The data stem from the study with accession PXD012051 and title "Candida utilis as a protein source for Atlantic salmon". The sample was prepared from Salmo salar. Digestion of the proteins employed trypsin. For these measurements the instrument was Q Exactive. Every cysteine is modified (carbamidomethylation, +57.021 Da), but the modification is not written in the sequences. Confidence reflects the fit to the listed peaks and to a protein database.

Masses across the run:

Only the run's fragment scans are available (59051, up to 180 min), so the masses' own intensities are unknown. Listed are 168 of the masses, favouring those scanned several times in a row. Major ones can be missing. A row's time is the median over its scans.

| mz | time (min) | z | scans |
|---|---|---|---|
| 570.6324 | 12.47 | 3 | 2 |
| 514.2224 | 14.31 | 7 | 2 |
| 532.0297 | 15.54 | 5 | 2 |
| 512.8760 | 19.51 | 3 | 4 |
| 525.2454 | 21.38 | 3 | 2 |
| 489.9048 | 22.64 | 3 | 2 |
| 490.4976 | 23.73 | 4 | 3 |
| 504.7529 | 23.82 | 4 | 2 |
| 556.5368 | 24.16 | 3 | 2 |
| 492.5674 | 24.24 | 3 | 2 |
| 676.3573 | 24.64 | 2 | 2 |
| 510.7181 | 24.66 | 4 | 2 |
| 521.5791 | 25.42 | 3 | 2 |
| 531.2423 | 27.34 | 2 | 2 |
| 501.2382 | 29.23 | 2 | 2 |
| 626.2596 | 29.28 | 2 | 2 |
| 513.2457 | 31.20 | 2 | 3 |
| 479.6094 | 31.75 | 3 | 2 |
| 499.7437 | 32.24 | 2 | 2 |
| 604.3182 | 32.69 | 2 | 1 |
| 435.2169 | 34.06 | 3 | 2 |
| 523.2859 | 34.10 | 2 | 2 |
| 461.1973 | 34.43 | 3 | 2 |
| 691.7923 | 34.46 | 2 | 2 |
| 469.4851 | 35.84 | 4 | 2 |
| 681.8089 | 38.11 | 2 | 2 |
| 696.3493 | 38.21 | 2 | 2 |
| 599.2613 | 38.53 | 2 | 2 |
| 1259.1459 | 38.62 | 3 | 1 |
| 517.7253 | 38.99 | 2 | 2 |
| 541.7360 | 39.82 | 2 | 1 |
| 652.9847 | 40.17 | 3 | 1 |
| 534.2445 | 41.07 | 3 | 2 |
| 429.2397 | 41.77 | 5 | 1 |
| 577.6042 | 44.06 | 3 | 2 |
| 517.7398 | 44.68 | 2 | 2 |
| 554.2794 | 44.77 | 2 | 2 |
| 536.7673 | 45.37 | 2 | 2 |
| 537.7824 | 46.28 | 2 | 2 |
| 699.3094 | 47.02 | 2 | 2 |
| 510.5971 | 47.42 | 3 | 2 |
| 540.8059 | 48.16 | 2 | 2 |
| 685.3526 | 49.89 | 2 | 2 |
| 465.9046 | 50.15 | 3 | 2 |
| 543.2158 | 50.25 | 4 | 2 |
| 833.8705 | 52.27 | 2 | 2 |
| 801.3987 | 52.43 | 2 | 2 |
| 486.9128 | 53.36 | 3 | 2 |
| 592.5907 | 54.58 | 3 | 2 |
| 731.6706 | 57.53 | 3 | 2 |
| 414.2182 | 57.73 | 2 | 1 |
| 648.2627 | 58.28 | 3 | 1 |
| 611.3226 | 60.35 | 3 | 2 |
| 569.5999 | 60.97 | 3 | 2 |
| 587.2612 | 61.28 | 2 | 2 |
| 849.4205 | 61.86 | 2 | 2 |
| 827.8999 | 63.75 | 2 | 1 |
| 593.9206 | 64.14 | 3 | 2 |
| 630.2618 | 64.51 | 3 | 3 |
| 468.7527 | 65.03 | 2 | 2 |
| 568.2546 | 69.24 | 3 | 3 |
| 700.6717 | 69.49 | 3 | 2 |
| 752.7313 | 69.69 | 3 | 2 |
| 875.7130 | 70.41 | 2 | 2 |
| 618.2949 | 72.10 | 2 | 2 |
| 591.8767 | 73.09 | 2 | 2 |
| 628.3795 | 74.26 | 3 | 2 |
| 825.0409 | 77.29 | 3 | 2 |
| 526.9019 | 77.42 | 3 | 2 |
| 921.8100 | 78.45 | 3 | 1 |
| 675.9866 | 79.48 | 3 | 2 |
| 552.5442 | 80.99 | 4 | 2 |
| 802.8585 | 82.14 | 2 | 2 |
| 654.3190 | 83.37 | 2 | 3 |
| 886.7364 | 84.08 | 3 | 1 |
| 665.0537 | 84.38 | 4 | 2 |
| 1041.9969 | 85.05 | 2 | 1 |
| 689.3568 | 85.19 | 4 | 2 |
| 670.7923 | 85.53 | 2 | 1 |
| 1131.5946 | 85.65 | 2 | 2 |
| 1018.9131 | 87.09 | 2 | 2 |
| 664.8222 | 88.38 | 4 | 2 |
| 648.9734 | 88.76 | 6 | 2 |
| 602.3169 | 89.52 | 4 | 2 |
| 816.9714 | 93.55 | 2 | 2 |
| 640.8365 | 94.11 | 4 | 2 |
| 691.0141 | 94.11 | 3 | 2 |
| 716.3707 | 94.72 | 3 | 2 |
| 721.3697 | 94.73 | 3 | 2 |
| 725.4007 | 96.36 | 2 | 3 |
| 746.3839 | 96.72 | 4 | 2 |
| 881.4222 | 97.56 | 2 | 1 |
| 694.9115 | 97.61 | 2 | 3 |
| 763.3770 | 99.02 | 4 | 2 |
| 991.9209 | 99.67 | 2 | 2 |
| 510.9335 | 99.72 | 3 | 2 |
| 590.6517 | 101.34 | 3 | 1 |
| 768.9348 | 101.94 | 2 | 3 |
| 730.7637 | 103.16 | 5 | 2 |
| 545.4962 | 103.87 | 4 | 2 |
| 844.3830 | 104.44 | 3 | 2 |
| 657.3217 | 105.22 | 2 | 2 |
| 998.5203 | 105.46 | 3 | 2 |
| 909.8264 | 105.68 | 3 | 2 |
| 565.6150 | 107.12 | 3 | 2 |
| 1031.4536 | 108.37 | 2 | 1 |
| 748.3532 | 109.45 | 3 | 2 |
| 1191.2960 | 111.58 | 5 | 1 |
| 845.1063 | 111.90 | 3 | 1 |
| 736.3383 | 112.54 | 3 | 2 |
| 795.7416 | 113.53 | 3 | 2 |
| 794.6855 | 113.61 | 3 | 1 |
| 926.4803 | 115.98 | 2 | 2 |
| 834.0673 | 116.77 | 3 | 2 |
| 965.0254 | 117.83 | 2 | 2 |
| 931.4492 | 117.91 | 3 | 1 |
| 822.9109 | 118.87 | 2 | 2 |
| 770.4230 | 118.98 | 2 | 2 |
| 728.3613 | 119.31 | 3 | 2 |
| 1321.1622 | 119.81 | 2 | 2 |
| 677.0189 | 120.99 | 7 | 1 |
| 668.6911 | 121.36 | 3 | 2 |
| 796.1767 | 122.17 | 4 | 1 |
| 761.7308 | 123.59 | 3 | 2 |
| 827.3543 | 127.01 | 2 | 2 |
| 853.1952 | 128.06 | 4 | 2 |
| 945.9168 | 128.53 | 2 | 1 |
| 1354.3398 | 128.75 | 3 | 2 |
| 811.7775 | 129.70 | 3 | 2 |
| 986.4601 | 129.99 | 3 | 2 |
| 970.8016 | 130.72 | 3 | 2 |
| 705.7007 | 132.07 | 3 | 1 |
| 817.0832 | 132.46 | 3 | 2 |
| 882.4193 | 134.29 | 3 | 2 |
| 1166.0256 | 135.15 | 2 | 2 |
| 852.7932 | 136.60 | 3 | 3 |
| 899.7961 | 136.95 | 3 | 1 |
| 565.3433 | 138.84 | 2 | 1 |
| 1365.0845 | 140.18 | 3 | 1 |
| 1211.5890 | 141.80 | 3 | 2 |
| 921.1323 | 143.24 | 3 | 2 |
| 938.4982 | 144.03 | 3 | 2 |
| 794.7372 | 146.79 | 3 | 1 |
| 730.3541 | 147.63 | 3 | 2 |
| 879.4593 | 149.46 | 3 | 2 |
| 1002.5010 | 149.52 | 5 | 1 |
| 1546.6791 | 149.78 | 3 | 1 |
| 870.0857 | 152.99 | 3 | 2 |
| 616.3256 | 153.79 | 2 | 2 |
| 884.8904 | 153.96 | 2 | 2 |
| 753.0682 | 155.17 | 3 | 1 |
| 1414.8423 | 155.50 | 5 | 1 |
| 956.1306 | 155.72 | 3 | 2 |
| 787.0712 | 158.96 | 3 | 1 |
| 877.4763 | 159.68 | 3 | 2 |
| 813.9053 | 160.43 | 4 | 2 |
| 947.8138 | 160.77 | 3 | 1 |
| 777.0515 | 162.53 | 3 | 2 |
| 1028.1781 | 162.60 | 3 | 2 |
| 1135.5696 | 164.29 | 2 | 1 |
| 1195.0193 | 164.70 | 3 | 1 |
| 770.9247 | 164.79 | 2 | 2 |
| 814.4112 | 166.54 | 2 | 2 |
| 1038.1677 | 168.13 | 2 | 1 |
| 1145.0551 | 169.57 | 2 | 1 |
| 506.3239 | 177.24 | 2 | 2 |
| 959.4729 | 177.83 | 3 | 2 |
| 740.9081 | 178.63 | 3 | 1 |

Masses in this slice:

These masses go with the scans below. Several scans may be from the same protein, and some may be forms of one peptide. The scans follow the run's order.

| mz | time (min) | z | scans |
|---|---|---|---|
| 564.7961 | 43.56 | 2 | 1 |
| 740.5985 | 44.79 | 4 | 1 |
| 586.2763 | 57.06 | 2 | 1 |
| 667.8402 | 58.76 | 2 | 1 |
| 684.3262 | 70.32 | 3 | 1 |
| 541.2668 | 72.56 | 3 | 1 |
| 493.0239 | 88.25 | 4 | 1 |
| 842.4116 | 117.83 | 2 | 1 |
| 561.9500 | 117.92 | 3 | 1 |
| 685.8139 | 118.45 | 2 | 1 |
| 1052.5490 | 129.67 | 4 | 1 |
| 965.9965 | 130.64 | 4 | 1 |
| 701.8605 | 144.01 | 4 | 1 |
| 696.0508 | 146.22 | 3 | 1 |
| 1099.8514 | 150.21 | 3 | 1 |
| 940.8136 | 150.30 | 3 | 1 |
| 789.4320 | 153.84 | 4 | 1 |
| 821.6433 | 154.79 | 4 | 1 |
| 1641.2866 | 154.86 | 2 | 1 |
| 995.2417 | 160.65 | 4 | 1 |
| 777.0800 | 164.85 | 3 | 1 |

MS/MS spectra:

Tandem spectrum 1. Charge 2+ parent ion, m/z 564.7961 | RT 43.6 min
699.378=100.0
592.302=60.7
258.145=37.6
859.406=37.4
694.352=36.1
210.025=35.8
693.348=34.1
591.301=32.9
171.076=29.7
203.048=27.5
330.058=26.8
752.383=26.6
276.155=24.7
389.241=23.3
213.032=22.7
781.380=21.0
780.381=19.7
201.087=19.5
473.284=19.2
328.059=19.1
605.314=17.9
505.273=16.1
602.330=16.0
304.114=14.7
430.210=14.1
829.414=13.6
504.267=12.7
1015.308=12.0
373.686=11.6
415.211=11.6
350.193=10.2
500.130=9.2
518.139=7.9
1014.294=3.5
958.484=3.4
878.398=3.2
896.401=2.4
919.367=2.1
Peak assignments: 473.284 = y4; 602.330 = y5; 699.378 = y6; 350.193 = y6++; 859.406 = y7; 958.484 = y8; 430.210 = b4
First choice: LGVCPEAVQR
Match probability: 0.99
Protein: Prosaposin isoform X1 (LOC106589952, A0A1S3Q7D0)

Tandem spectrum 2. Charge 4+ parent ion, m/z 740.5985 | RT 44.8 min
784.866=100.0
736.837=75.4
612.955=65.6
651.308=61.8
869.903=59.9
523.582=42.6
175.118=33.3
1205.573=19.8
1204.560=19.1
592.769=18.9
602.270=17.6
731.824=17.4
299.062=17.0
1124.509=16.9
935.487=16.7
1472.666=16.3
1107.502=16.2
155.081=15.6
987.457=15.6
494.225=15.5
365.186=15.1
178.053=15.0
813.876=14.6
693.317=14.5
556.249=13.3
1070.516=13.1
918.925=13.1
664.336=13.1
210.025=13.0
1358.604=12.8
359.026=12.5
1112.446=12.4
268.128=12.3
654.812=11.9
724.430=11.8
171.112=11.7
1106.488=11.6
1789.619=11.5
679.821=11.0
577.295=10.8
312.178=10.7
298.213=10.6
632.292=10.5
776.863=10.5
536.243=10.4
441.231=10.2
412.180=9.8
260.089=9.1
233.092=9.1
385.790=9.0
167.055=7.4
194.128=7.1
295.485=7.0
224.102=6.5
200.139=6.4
Peak assignments: 175.118 = y1; 312.178 = y2; 577.295 = y4; 664.336 = y5; 1107.502 = y11; 1204.560 = y12; 651.308 = y13++; 679.821 = y14++; 784.866 = y16++; 523.582 = y16+++; 869.903 = y18++; 171.112 = b2; 1124.509 = b13; 412.180 = b5-H2O; 155.081 = int. GP; 260.089 = int. SGD; 268.128 = int. GPP(ox); 1205.573 = y12 M+1
First choice: GLSGDLGPEGPSGPP(ox)GPP(ox)GPPGSGGGQSHQHR
Match probability: 0.35
Protein: Complement C1q subcomponent subunit C (C1QC, B5X3K9), if the peptide is right

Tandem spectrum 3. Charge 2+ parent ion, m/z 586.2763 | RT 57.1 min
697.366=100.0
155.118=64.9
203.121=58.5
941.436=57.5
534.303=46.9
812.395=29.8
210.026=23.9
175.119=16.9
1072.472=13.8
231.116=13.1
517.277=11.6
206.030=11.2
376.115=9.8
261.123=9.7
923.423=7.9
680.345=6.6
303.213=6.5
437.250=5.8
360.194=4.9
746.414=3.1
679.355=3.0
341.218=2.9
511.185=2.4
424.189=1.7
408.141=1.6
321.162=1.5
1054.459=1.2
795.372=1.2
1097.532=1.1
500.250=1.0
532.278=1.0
Peak assignments: 175.119 = y1; 437.250 = y3; 534.303 = y4; 697.366 = y5; 812.395 = y6; 941.436 = y7; 1072.472 = y8; 231.116 = b2; 517.277 = y4-NH3; 680.345 = y5-NH3; 795.372 = y6-NH3; 923.423 = y7-H2O; 1054.459 = y8-H2O; 203.121 = a2; 261.123 = int. YP; 360.194 = int. PYV; 376.115 = int. MED; 408.141 = int. EDY; 424.189 = int. YPY
First choice: VMEDYPYVR
Match probability: 0.99
Protein: Alpha-2-macroglobulin isoform X1 (LOC106612540, A0ABM3FAX4)

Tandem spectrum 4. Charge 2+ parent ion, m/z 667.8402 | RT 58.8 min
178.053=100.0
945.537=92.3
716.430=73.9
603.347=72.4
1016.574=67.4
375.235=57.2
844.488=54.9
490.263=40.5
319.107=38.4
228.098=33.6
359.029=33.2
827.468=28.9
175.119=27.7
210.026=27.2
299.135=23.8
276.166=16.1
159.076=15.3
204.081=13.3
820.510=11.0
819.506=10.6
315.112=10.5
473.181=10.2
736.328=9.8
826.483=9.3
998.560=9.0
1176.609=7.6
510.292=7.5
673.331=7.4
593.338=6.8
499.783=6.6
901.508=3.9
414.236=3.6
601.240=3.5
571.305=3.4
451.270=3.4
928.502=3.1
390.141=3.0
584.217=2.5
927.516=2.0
Peak assignments: 175.119 = y1; 276.166 = y2; 375.235 = y3; 490.263 = y4; 603.347 = y5; 716.430 = y6; 844.488 = y7; 945.537 = y8; 1016.574 = y9; 1176.609 = y10; 159.076 = b2; 319.107 = b3; 390.141 = b4; 826.483 = y7-H2O; 827.468 = y7-NH3; 414.236 = y7-NH3++; 928.502 = y8-NH3; 998.560 = y9-H2O; 499.783 = y9-H2O++; 473.181 = b5-H2O; 601.240 = b6-H2O
First choice: TGCATQIIDVTR
Match probability: 0.99
Protein: Alpha-2-macroglobulin isoform X1 (LOC106612540, A0ABM3FAX4)

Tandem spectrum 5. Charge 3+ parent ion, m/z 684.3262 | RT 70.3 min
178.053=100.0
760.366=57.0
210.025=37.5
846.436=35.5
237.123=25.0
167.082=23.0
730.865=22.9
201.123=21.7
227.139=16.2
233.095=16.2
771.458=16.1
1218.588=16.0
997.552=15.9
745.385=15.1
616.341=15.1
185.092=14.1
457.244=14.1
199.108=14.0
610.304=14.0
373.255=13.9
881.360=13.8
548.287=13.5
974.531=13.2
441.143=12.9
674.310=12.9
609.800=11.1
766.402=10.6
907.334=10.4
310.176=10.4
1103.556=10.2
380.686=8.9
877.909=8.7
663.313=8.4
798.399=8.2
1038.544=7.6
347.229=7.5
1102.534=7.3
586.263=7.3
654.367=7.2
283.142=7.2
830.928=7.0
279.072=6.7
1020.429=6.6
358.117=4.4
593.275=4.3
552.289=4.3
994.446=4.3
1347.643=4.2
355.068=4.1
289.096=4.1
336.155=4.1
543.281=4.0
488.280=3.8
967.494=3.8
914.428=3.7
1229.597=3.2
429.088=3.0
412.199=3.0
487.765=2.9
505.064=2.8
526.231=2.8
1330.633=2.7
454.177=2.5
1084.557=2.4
Peak assignments: 373.255 = y3; 488.280 = y4; 616.341 = y5; 745.385 = y6; 846.436 = y7; 974.531 = y8; 487.765 = y8++; 1103.556 = y9; 552.289 = y9++; 1218.588 = y10; 609.800 = y10++; 1347.643 = y11; 674.310 = y11++; 730.865 = y12++; 830.928 = y14++; 543.281 = y9-H2O++; 1330.633 = y11-NH3; 233.095 = a2; 610.304 = y10++ M+1
First choice: EMESLLEDEKTEQDVVR via the M+1 peak
Match probability: 0.99
Protein: Prosaposin isoform X1 (LOC106589952, A0A1S3Q7D0)

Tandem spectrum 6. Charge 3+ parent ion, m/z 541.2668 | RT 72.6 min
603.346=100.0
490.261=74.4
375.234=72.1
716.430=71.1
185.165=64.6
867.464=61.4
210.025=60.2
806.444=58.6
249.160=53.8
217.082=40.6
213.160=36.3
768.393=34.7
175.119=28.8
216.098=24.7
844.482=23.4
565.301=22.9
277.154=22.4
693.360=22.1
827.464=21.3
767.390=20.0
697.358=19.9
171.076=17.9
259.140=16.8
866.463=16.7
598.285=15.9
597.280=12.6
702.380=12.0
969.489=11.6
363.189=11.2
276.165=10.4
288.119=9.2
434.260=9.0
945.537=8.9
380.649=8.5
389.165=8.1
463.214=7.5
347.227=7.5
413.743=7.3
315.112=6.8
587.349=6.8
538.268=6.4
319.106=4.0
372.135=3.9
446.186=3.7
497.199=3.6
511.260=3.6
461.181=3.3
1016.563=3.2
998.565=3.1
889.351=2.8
Relative to scan 4, the neutral mass is about 287.11 Da heavier. Shared peaks include that scan's y2, y3, y4, y5, y6, y7, y8 and y9. Moved by the same mass: that scan's b2 to 446.186 (b5 here).
Peak assignments: 175.119 = y1; 276.165 = y2; 375.234 = y3; 490.261 = y4; 603.346 = y5; 716.430 = y6; 844.482 = y7; 945.537 = y8; 1016.563 = y9; 217.082 = b2; 288.119 = b3; 389.165 = b4; 446.186 = b5; 259.140 = y2-NH3; 827.464 = y7-NH3; 413.743 = y7-H2O++; 998.565 = y9-H2O; 319.106 = int. TGC; 461.181 = int. CATQ
First choice: TDATGCATQIIDVTR
Match probability: 0.99
Protein: Alpha-2-macroglobulin isoform X1 (LOC106612540, A0ABM3FAX4)

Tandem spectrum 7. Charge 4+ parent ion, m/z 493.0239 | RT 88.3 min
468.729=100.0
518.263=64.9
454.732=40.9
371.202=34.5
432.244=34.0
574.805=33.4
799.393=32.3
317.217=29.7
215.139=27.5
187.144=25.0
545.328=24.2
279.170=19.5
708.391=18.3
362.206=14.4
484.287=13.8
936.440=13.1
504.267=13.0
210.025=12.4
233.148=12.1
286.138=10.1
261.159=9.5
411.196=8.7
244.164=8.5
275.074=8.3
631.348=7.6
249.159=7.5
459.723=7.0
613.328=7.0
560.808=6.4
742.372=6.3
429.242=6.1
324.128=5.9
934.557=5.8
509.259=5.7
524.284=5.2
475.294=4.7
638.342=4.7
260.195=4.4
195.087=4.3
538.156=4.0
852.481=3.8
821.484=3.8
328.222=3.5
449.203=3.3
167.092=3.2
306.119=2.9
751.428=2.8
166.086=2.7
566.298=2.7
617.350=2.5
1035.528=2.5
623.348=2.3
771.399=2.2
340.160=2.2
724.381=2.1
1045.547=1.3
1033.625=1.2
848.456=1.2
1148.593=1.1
Peak assignments: 260.195 = y2; 317.217 = y3; 432.244 = y4; 545.328 = y5; 708.391 = y6; 934.557 = y8; 1033.625 = y9; 371.202 = b3; 484.287 = b4; 613.328 = b5; 742.372 = b6; 799.393 = b7; 468.729 = b8++; 1035.528 = b9; 518.263 = b9++; 1148.593 = b10; 574.805 = b10++; 631.348 = b11++; 848.456 = y15-H2O++; 459.723 = b8-H2O++; 509.259 = b9-H2O++; 771.399 = a7; 167.092 = int. GH-CO; 195.087 = int. GH; 286.138 = int. IDG; 306.119 = int. EGH-H2O; 324.128 = int. EGH; 449.203 = int. YIDG
First choice: RVDLEEGHVIIYIDGLK
Match probability: 0.50
Other candidates: RVDLEEGHVIIYLDGLK (0.50)
Protein: Alpha-2-macroglobulin isoform X1 (LOC106612540, A0ABM3FAX4)

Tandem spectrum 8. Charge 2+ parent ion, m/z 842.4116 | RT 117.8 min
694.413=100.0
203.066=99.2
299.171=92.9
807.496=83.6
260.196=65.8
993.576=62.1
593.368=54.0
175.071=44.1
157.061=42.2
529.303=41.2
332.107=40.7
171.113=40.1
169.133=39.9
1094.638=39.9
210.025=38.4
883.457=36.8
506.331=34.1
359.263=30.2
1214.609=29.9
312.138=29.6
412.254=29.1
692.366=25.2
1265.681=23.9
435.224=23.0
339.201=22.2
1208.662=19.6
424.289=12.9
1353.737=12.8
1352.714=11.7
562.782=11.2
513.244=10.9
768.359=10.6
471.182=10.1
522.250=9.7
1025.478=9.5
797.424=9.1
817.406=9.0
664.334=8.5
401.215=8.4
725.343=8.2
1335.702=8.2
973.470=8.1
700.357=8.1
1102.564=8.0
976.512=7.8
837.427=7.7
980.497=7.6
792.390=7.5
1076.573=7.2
Peak assignments: 260.196 = y2; 359.263 = y3; 506.331 = y4; 593.368 = y5; 694.413 = y6; 807.496 = y7; 993.576 = y8; 1208.662 = y10; 1265.681 = y11; 1352.714 = y12; 203.066 = b2; 332.107 = b3; 1335.702 = y12-NH3; 175.071 = a2; 401.215 = int. TWL; 435.224 = int. TSFV
First choice: SDESGNTWLTSFVLK
Match probability: 0.99
Protein: Alpha-2-macroglobulin isoform X1 (LOC106612540, A0ABM3FAX4)

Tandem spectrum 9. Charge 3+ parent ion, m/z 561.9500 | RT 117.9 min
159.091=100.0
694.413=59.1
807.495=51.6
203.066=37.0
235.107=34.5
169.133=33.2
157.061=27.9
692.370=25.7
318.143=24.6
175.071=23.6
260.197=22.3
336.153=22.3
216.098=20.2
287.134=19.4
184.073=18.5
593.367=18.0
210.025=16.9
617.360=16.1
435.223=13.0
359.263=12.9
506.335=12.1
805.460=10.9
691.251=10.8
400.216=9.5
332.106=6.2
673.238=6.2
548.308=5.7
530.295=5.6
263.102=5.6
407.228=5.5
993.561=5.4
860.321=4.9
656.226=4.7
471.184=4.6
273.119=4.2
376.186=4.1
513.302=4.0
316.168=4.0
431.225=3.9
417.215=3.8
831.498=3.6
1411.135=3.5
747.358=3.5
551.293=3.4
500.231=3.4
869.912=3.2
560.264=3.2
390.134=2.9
The same neutral mass as scan 8, in a different charge state and at about the same time. The peaks in common include that scan's b3, y2, y3, y4, y5, y6, y7 and y8.
Peak assignments: 260.197 = y2; 359.263 = y3; 506.335 = y4; 593.367 = y5; 694.413 = y6; 807.495 = y7; 993.561 = y8; 203.066 = b2; 332.106 = b3; 691.251 = b7; 673.238 = b7-H2O; 175.071 = a2; 216.098 = int. NT; 235.107 = int. SF; 273.119 = int. GNT; 318.143 = int. TSF-H2O; 336.153 = int. TSF; 435.223 = int. TSFV; 159.091 = imm(W)
First choice: SDESGNTWLTSFVLK
Match probability: 0.90
Protein: Alpha-2-macroglobulin isoform X1 (LOC106612540, A0ABM3FAX4)

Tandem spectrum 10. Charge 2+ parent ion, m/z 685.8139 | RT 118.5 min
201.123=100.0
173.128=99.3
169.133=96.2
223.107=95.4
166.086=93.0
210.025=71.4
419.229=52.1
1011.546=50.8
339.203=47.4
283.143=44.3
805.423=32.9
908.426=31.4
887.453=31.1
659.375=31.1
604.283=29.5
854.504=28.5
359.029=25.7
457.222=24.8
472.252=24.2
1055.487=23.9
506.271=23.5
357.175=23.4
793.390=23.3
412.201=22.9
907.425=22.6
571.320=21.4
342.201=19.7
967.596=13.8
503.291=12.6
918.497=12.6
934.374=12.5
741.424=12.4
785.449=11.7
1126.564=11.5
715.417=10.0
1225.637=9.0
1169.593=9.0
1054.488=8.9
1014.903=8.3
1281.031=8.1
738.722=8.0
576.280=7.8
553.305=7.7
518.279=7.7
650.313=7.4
Peak assignments: 166.086 = y1; 223.107 = y2; 419.229 = y4; 506.271 = y5; 457.222 = b5; 604.283 = b6; 934.374 = b9-H2O
First choice: WAAGAFCTSPVGF
Match probability: 0.99
Protein: Alpha-2-macroglobulin isoform X1 (LOC106612540, A0ABM3FAX4)

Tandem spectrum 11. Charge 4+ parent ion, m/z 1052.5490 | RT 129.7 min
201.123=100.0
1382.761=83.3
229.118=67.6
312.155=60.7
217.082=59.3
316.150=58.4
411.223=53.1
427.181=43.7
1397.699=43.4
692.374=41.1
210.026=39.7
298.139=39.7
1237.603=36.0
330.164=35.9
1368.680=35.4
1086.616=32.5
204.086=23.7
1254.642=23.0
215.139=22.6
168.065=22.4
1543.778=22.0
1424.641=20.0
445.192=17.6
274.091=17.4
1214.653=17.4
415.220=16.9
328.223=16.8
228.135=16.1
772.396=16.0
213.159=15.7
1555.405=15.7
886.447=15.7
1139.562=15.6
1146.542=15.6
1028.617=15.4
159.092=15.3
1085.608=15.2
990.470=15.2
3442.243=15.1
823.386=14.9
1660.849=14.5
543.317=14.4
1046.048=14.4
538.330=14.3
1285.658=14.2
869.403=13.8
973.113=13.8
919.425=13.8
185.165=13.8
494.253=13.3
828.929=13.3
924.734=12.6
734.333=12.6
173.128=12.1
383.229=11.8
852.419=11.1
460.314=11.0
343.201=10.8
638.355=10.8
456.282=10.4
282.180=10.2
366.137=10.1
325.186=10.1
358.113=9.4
Peak assignments: 460.314 = y4; 1028.617 = y9; 1085.608 = y10; 543.317 = y10++; 1214.653 = y11; 1382.761 = y13; 1046.048 = y19++; 1368.680 = y25++; 229.118 = b2; 330.164 = b3; 312.155 = b3-H2O; 411.223 = b4-H2O; 638.355 = b6-H2O; 201.123 = a2; 298.139 = int. PAE; 316.150 = int. DTV; 328.223 = int. TLL; 415.220 = int. DTVV; 456.282 = int. QTLL; 1086.616 = y10 M+1
First choice: IDTVVQTLLVEAEGTQETVSHNALLCPAEGPVEKDISLK via the M+3 peak
Match probability: 0.25
Other candidates: IDTVVQTLLVEAEGTQETVSHN(deam)ALLCPAEGPVEKDISLK via the M+2 peak (0.25); IDTVVQTLLVEAEGTQ(deam)ETVSHNALLCPAEGPVEKDISLK via the M+2 peak (0.10)
Protein: Alpha-2-macroglobulin isoform X1 (LOC106612540, A0ABM3FAX4), if the peptide is right

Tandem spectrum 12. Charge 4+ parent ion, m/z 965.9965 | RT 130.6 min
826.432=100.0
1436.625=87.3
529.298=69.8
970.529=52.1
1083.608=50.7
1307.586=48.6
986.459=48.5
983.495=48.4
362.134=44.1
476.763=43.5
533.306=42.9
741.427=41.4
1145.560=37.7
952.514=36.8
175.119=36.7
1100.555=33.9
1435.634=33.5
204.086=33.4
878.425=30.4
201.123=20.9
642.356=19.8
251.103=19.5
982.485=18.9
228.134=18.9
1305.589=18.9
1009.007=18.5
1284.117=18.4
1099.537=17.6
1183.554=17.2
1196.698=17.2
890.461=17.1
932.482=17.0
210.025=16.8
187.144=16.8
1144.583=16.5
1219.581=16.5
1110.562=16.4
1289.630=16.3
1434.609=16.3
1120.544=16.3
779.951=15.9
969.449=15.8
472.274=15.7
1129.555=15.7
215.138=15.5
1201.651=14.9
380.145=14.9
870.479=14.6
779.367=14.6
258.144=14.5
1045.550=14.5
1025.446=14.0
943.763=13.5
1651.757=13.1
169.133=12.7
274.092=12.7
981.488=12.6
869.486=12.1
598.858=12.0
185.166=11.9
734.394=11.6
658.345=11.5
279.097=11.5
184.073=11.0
Peak assignments: 472.274 = y4; 529.298 = y5; 658.345 = y6; 826.432 = y8; 986.459 = y9; 1099.537 = y10; 1183.554 = y22++; 642.356 = b6; 741.427 = b7; 869.486 = b8; 970.529 = b9; 1083.608 = b10; 1196.698 = b11; 598.858 = b11++; 258.144 = y2-H2O; 969.449 = y9-NH3; 952.514 = b9-H2O; 476.763 = b9-H2O++; 533.306 = b10-H2O++
First choice: GRIDTVVQTLLVEAEGTQETVSHNALLCPAEGPVEK
Match probability: 0.90
Protein: Alpha-2-macroglobulin isoform X1 (LOC106612540, A0ABM3FAX4)

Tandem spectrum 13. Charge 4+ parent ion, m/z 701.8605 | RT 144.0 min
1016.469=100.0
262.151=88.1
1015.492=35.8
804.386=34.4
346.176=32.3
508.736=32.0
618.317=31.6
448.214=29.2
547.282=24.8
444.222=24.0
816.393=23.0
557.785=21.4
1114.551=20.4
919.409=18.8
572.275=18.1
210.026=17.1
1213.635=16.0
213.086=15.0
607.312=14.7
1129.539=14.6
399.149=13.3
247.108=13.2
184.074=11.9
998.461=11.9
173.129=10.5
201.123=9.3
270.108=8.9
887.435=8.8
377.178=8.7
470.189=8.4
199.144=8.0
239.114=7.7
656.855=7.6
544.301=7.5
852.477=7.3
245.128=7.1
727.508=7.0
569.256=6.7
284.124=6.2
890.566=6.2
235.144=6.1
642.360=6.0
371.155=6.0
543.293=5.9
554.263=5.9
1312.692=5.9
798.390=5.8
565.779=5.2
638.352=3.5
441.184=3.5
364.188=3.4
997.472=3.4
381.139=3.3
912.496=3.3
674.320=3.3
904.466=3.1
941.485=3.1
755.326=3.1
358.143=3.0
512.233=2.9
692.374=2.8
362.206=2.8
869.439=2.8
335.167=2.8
Peak assignments: 262.151 = y2; 377.178 = y3; 448.214 = y4; 547.282 = y5; 618.317 = y6; 804.386 = y8; 919.409 = y9; 1016.469 = y10; 508.736 = y10++; 1129.539 = y11; 358.143 = b3; 572.275 = b5; 816.393 = b7; 887.435 = b8; 1015.492 = b9; 1114.551 = b10; 1213.635 = b11; 1312.692 = b12; 245.128 = y2-NH3; 554.263 = b5-H2O; 798.390 = b7-H2O; 997.472 = b9-H2O; 998.461 = b9-NH3; 173.129 = int. TV-CO; 199.144 = int. VV; 201.123 = int. TV; 213.086 = int. PD; 270.108 = int. PDG; 346.176 = int. TPF; 362.206 = int. VVY; 364.188 = int. VYT; 399.149 = int. PDGE; 444.222 = int. PFAQ; 470.189 = int. PDGEA; 543.293 = int. PFAQV; 569.256 = int. PDGEAV; 642.360 = int. PFAQVV
First choice: MPELTPFAQVVVYTVLPDGEAVADSR
Match probability: 0.95
Protein: Alpha-2-macroglobulin isoform X1 (LOC106612540, A0ABM3FAX4)

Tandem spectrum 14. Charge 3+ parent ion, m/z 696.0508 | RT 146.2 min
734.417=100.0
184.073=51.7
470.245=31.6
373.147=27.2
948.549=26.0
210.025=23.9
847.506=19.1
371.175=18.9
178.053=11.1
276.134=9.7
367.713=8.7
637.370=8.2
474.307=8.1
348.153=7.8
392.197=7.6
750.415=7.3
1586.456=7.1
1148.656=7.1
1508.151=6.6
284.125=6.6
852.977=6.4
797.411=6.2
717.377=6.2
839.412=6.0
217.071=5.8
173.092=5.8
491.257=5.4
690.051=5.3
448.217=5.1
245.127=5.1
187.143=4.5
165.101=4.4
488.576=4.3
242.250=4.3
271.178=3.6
Peak assignments: 474.307 = y4; 637.370 = y5; 734.417 = y6; 367.713 = y6++; 847.506 = y7; 948.549 = y8; 1148.656 = y10; 173.092 = b2; 448.217 = b4; 839.412 = b7; 271.178 = y2-NH3; 690.051 = p-H2O+++; 245.127 = int. PF; 276.134 = int. FQ; 348.153 = int. PYS; 392.197 = int. PFF
First choice: TAFQPFFVSLTLPYSVIR
Match probability: 0.99
Protein: Alpha-2-macroglobulin isoform X1 (LOC106612540, A0ABM3FAX4)

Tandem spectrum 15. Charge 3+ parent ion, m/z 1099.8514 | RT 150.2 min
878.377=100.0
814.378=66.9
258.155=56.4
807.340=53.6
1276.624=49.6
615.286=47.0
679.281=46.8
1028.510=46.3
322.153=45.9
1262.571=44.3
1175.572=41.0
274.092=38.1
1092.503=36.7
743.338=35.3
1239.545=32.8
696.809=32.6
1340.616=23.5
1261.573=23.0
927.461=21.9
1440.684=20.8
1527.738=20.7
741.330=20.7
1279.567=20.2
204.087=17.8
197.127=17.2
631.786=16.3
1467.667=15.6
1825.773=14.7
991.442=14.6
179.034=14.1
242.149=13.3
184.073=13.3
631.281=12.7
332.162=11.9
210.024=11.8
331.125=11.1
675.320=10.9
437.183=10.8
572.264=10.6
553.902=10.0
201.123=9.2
Peak assignments: 322.153 = y2; 437.183 = y3; 679.281 = y5; 807.340 = y6; 878.377 = y7; 1092.503 = y9; 1340.616 = y11; 242.149 = b3; 572.264 = b6; 1279.567 = b12; 258.155 = y2-CH4SO; 615.286 = y5-CH4SO; 814.378 = y7-CH4SO; 927.461 = y8-CH4SO; 1028.510 = y9-CH4SO; 1175.572 = y10-CH4SO; 1276.624 = y11-CH4SO; 743.338 = y12-H2O++; 1261.573 = b12-H2O; 331.125 = int. SDQ
First choice: AAVSDQLDNTYTMALLSYTFTLAQNQDM(ox)R
Match probability: 0.90
Protein: Alpha-2-macroglobulin isoform X1 (LOC106612540, A0ABM3FAX4)

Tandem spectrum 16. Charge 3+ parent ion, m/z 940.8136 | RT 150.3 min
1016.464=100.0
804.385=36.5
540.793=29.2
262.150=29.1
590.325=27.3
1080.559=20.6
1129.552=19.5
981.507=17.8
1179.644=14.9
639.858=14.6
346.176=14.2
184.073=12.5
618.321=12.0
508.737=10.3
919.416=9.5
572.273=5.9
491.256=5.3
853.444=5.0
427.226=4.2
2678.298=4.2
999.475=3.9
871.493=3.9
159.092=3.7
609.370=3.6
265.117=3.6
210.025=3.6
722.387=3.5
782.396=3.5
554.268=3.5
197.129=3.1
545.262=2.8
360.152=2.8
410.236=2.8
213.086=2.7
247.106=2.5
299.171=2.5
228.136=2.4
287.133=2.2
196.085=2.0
Peak assignments: 262.150 = y2; 618.321 = y6; 804.385 = y8; 919.416 = y9; 1016.464 = y10; 508.737 = y10++; 1129.552 = y11; 360.152 = y3-NH3; 213.086 = int. PD; 228.136 = int. QV; 247.106 = int. YT-H2O; 265.117 = int. YT; 299.171 = int. AQV; 346.176 = int. TPF
First choice: M(ox)PELTPFAQVVVYTVLPDGEAVADSR
Match probability: 0.35
Other candidates: MPELTP(ox)FAQVVVYTVLPDGEAVADSR (0.25)
Protein: Alpha-2-macroglobulin isoform X1 (LOC106612540, A0ABM3FAX4), if the peptide is right

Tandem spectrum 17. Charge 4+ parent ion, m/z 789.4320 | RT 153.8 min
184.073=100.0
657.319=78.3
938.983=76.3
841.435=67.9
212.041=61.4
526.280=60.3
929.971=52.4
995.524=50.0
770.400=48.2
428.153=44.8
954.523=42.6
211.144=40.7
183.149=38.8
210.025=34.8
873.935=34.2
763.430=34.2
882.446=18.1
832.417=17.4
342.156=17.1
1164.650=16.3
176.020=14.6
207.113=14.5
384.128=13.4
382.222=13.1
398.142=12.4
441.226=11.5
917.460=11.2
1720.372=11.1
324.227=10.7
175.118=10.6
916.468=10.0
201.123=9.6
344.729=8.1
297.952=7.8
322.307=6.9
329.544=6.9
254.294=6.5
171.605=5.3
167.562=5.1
Peak assignments: 175.118 = y1; 526.280 = y4; 657.319 = y5; 770.400 = y6; 841.435 = y7; 954.523 = y8; 1164.650 = y10; 342.156 = b3; 441.226 = b4; 882.446 = b17++; 938.983 = b18++; 995.524 = b19++; 873.935 = b17-NH3++; 929.971 = b18-H2O++; 183.149 = int. LP-CO; 201.123 = int. VT; 211.144 = int. LP; 324.227 = int. LLP
First choice: FGHVSEAVTIQVGHAETLLPLLALMGFFR via the M+1 peak
Match probability: 0.90
Protein: Multiple inositol polyphosphate phosphatase 1 (LOC106578953, A0A1S3NE73)

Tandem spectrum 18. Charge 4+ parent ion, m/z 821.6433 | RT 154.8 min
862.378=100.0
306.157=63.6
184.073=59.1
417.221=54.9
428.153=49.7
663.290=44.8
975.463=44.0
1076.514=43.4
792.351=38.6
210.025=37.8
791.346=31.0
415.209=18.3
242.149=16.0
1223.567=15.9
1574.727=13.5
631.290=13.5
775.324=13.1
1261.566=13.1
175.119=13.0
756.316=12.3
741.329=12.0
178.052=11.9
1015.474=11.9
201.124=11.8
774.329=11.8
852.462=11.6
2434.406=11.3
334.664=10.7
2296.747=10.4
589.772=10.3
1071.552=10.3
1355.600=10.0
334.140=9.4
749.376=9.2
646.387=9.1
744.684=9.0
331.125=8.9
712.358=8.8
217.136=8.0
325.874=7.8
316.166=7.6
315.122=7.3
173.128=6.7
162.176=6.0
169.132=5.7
Peak assignments: 175.119 = y1; 306.157 = y2; 663.290 = y5; 791.346 = y6; 862.378 = y7; 975.463 = y8; 1076.514 = y9; 1223.567 = y10; 1574.727 = y13; 242.149 = b3; 1015.474 = b10; 774.329 = y6-NH3; 1261.566 = b12-H2O; 173.128 = int. LS-CO; 201.124 = int. LS; 316.166 = int. MAL; 331.125 = int. SDQ; 792.351 = y6 M+1
First choice: AAVSDQLDNTYTMALLSYTFTLAQNQDMR via the M+2 peak
Match probability: 0.90
Protein: Alpha-2-macroglobulin isoform X1 (LOC106612540, A0ABM3FAX4)

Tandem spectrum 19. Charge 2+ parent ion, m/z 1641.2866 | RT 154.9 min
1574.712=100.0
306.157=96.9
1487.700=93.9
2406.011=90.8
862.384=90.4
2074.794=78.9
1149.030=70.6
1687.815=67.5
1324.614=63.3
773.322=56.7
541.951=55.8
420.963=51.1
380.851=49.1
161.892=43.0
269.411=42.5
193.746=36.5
Peak assignments: 306.157 = y2; 862.384 = y7; 1324.614 = y11; 1487.700 = y12; 1574.712 = y13; 1687.815 = y14; 773.322 = y6-H2O
First choice: AAVSDQLDNTYTMALLSYTFTLAQNQDMR
Match probability: 0.60
Protein: Alpha-2-macroglobulin isoform X1 (LOC106612540, A0ABM3FAX4), if the peptide is right

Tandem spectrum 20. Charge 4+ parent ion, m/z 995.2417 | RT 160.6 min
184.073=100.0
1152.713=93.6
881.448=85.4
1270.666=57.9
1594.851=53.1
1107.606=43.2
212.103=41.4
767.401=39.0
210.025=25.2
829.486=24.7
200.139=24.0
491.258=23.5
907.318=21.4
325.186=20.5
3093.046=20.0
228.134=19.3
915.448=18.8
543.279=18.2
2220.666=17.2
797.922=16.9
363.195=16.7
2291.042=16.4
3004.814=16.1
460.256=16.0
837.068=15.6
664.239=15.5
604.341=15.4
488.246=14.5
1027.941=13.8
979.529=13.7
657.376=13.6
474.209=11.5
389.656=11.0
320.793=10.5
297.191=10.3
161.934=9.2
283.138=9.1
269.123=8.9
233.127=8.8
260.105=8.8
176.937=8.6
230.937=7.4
Peak assignments: 363.195 = y3; 491.258 = y4; 604.341 = y5; 767.401 = y6; 881.448 = y7; 1107.606 = y9; 1270.666 = y10; 1594.851 = y13; 797.922 = y13++; 228.134 = b2; 543.279 = b5; 915.448 = b8; 200.139 = a2; 212.103 = int. PN; 260.105 = int. QM; 283.138 = int. APN; 325.186 = int. PNI; 488.246 = int. PNIY; 664.239 = int. PYGCGE
First choice: NLDSLLQMPYGCGEQNMVLFAPNIYILNYLQSTR via the M+2 peak
Match probability: 0.75
Other candidates: NLDSLLQMPYGCGEQN(deam)MVLFAPNIYILNYLQSTR via the M+1 peak (0.10)
Protein: Alpha-2-macroglobulin isoform X1 (LOC106612540, A0ABM3FAX4)

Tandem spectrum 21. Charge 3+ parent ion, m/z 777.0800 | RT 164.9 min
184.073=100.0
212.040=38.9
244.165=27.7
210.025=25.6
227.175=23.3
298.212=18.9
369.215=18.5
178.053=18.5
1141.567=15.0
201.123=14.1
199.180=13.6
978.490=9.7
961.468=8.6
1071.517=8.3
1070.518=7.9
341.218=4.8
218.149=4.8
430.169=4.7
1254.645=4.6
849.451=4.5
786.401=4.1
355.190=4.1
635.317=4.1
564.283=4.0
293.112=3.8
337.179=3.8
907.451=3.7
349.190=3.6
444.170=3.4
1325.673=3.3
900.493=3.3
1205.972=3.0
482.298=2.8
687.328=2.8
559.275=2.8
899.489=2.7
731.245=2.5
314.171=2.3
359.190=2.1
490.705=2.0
Peak assignments: 244.165 = y2; 359.190 = y3; 559.275 = y5; 687.328 = y6; 786.401 = y7; 899.489 = y8; 961.468 = b9; 201.123 = a2; 900.493 = y8 M+1
First choice: DLIEAYGQAIIELLVQEADPK via the M+1 peak
Match probability: 0.85
Protein: Prosaposin isoform X1 (LOC106589952, A0A1S3Q7D0)

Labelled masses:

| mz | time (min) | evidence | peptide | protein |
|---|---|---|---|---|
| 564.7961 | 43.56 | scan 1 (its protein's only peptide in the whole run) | LGVCPEAVQR | Prosaposin isoform X1 (A0A1S3Q7D0) (rests on one peptide) |
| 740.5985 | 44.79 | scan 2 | GLSGDLGPEGPSGPP(ox)GPP(ox)GPPGSGGGQSHQHR (only a guess) | C1QC, if the peptide is right |
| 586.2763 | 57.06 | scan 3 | VMEDYPYVR | Alpha-2-macroglobulin isoform X1 (A0ABM3FAX4) |
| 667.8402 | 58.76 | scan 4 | TGCATQIIDVTR | Alpha-2-macroglobulin isoform X1 (A0ABM3FAX4) |
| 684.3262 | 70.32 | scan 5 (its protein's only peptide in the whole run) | EMESLLEDEKTEQDVVR via the M+1 peak | Prosaposin isoform X1 (A0A1S3Q7D0) (rests on one peptide) |
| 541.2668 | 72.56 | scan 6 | TDATGCATQIIDVTR | Alpha-2-macroglobulin isoform X1 (A0ABM3FAX4) |
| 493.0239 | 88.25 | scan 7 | RVDLEEGHVIIYIDGLK (I or L uncertain) | Alpha-2-macroglobulin isoform X1 (A0ABM3FAX4) |
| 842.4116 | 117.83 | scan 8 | SDESGNTWLTSFVLK | Alpha-2-macroglobulin isoform X1 (A0ABM3FAX4) |
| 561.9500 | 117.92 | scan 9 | SDESGNTWLTSFVLK | Alpha-2-macroglobulin isoform X1 (A0ABM3FAX4) |
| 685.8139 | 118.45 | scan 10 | WAAGAFCTSPVGF | Alpha-2-macroglobulin isoform X1 (A0ABM3FAX4) |
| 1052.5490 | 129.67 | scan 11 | IDTVVQTLLVEAEGTQETVSHNALLCPAEGPVEKDISLK via the M+3 peak (only a guess) | Alpha-2-macroglobulin isoform X1 (A0ABM3FAX4), if the peptide is right |
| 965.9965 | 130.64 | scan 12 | GRIDTVVQTLLVEAEGTQETVSHNALLCPAEGPVEK | Alpha-2-macroglobulin isoform X1 (A0ABM3FAX4) |
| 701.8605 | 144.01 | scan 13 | MPELTPFAQVVVYTVLPDGEAVADSR | Alpha-2-macroglobulin isoform X1 (A0ABM3FAX4) |
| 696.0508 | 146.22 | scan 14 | TAFQPFFVSLTLPYSVIR | Alpha-2-macroglobulin isoform X1 (A0ABM3FAX4) |
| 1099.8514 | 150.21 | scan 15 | AAVSDQLDNTYTMALLSYTFTLAQNQDM(ox)R | Alpha-2-macroglobulin isoform X1 (A0ABM3FAX4) |
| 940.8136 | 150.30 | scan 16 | M(ox)PELTPFAQVVVYTVLPDGEAVADSR (only a guess) | Alpha-2-macroglobulin isoform X1 (A0ABM3FAX4), if the peptide is right |
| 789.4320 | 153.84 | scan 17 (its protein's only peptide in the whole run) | FGHVSEAVTIQVGHAETLLPLLALMGFFR via the M+1 peak | Multiple inositol polyphosphate phosphatase 1 (A0A1S3NE73) (rests on one peptide) |
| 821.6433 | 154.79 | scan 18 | AAVSDQLDNTYTMALLSYTFTLAQNQDMR via the M+2 peak | Alpha-2-macroglobulin isoform X1 (A0ABM3FAX4) |
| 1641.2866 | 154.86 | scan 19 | AAVSDQLDNTYTMALLSYTFTLAQNQDMR (uncertain) | Alpha-2-macroglobulin isoform X1 (A0ABM3FAX4), if the peptide is right |
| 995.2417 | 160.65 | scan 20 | NLDSLLQMPYGCGEQNMVLFAPNIYILNYLQSTR via the M+2 peak (uncertain) | Alpha-2-macroglobulin isoform X1 (A0ABM3FAX4) |
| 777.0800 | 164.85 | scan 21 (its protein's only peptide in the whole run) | DLIEAYGQAIIELLVQEADPK via the M+1 peak | Prosaposin isoform X1 (A0A1S3Q7D0) (rests on one peptide) |

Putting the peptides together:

- Scans 1, 5 and 21: 3 peptides of Prosaposin isoform X1 (LOC106589952, A0A1S3Q7D0). These scans cover residues 336-352, 371-391 and 492-501 of its 537 residues.
- Scans 3, 4, 6, 7, 8, 9, 10, 12, 13, 14, 15, 18 and 20: 11 peptides of Alpha-2-macroglobulin isoform X1 (LOC106612540, A0ABM3FAX4). These scans cover residues 296-310, 431-439, 538-563, 805-817, 826-843, 933-968, 1000-1033, 1070-1084, 1167-1195 and 1426-1442 of its 1496 residues. Scans 11, 16 and 19 may belong here too.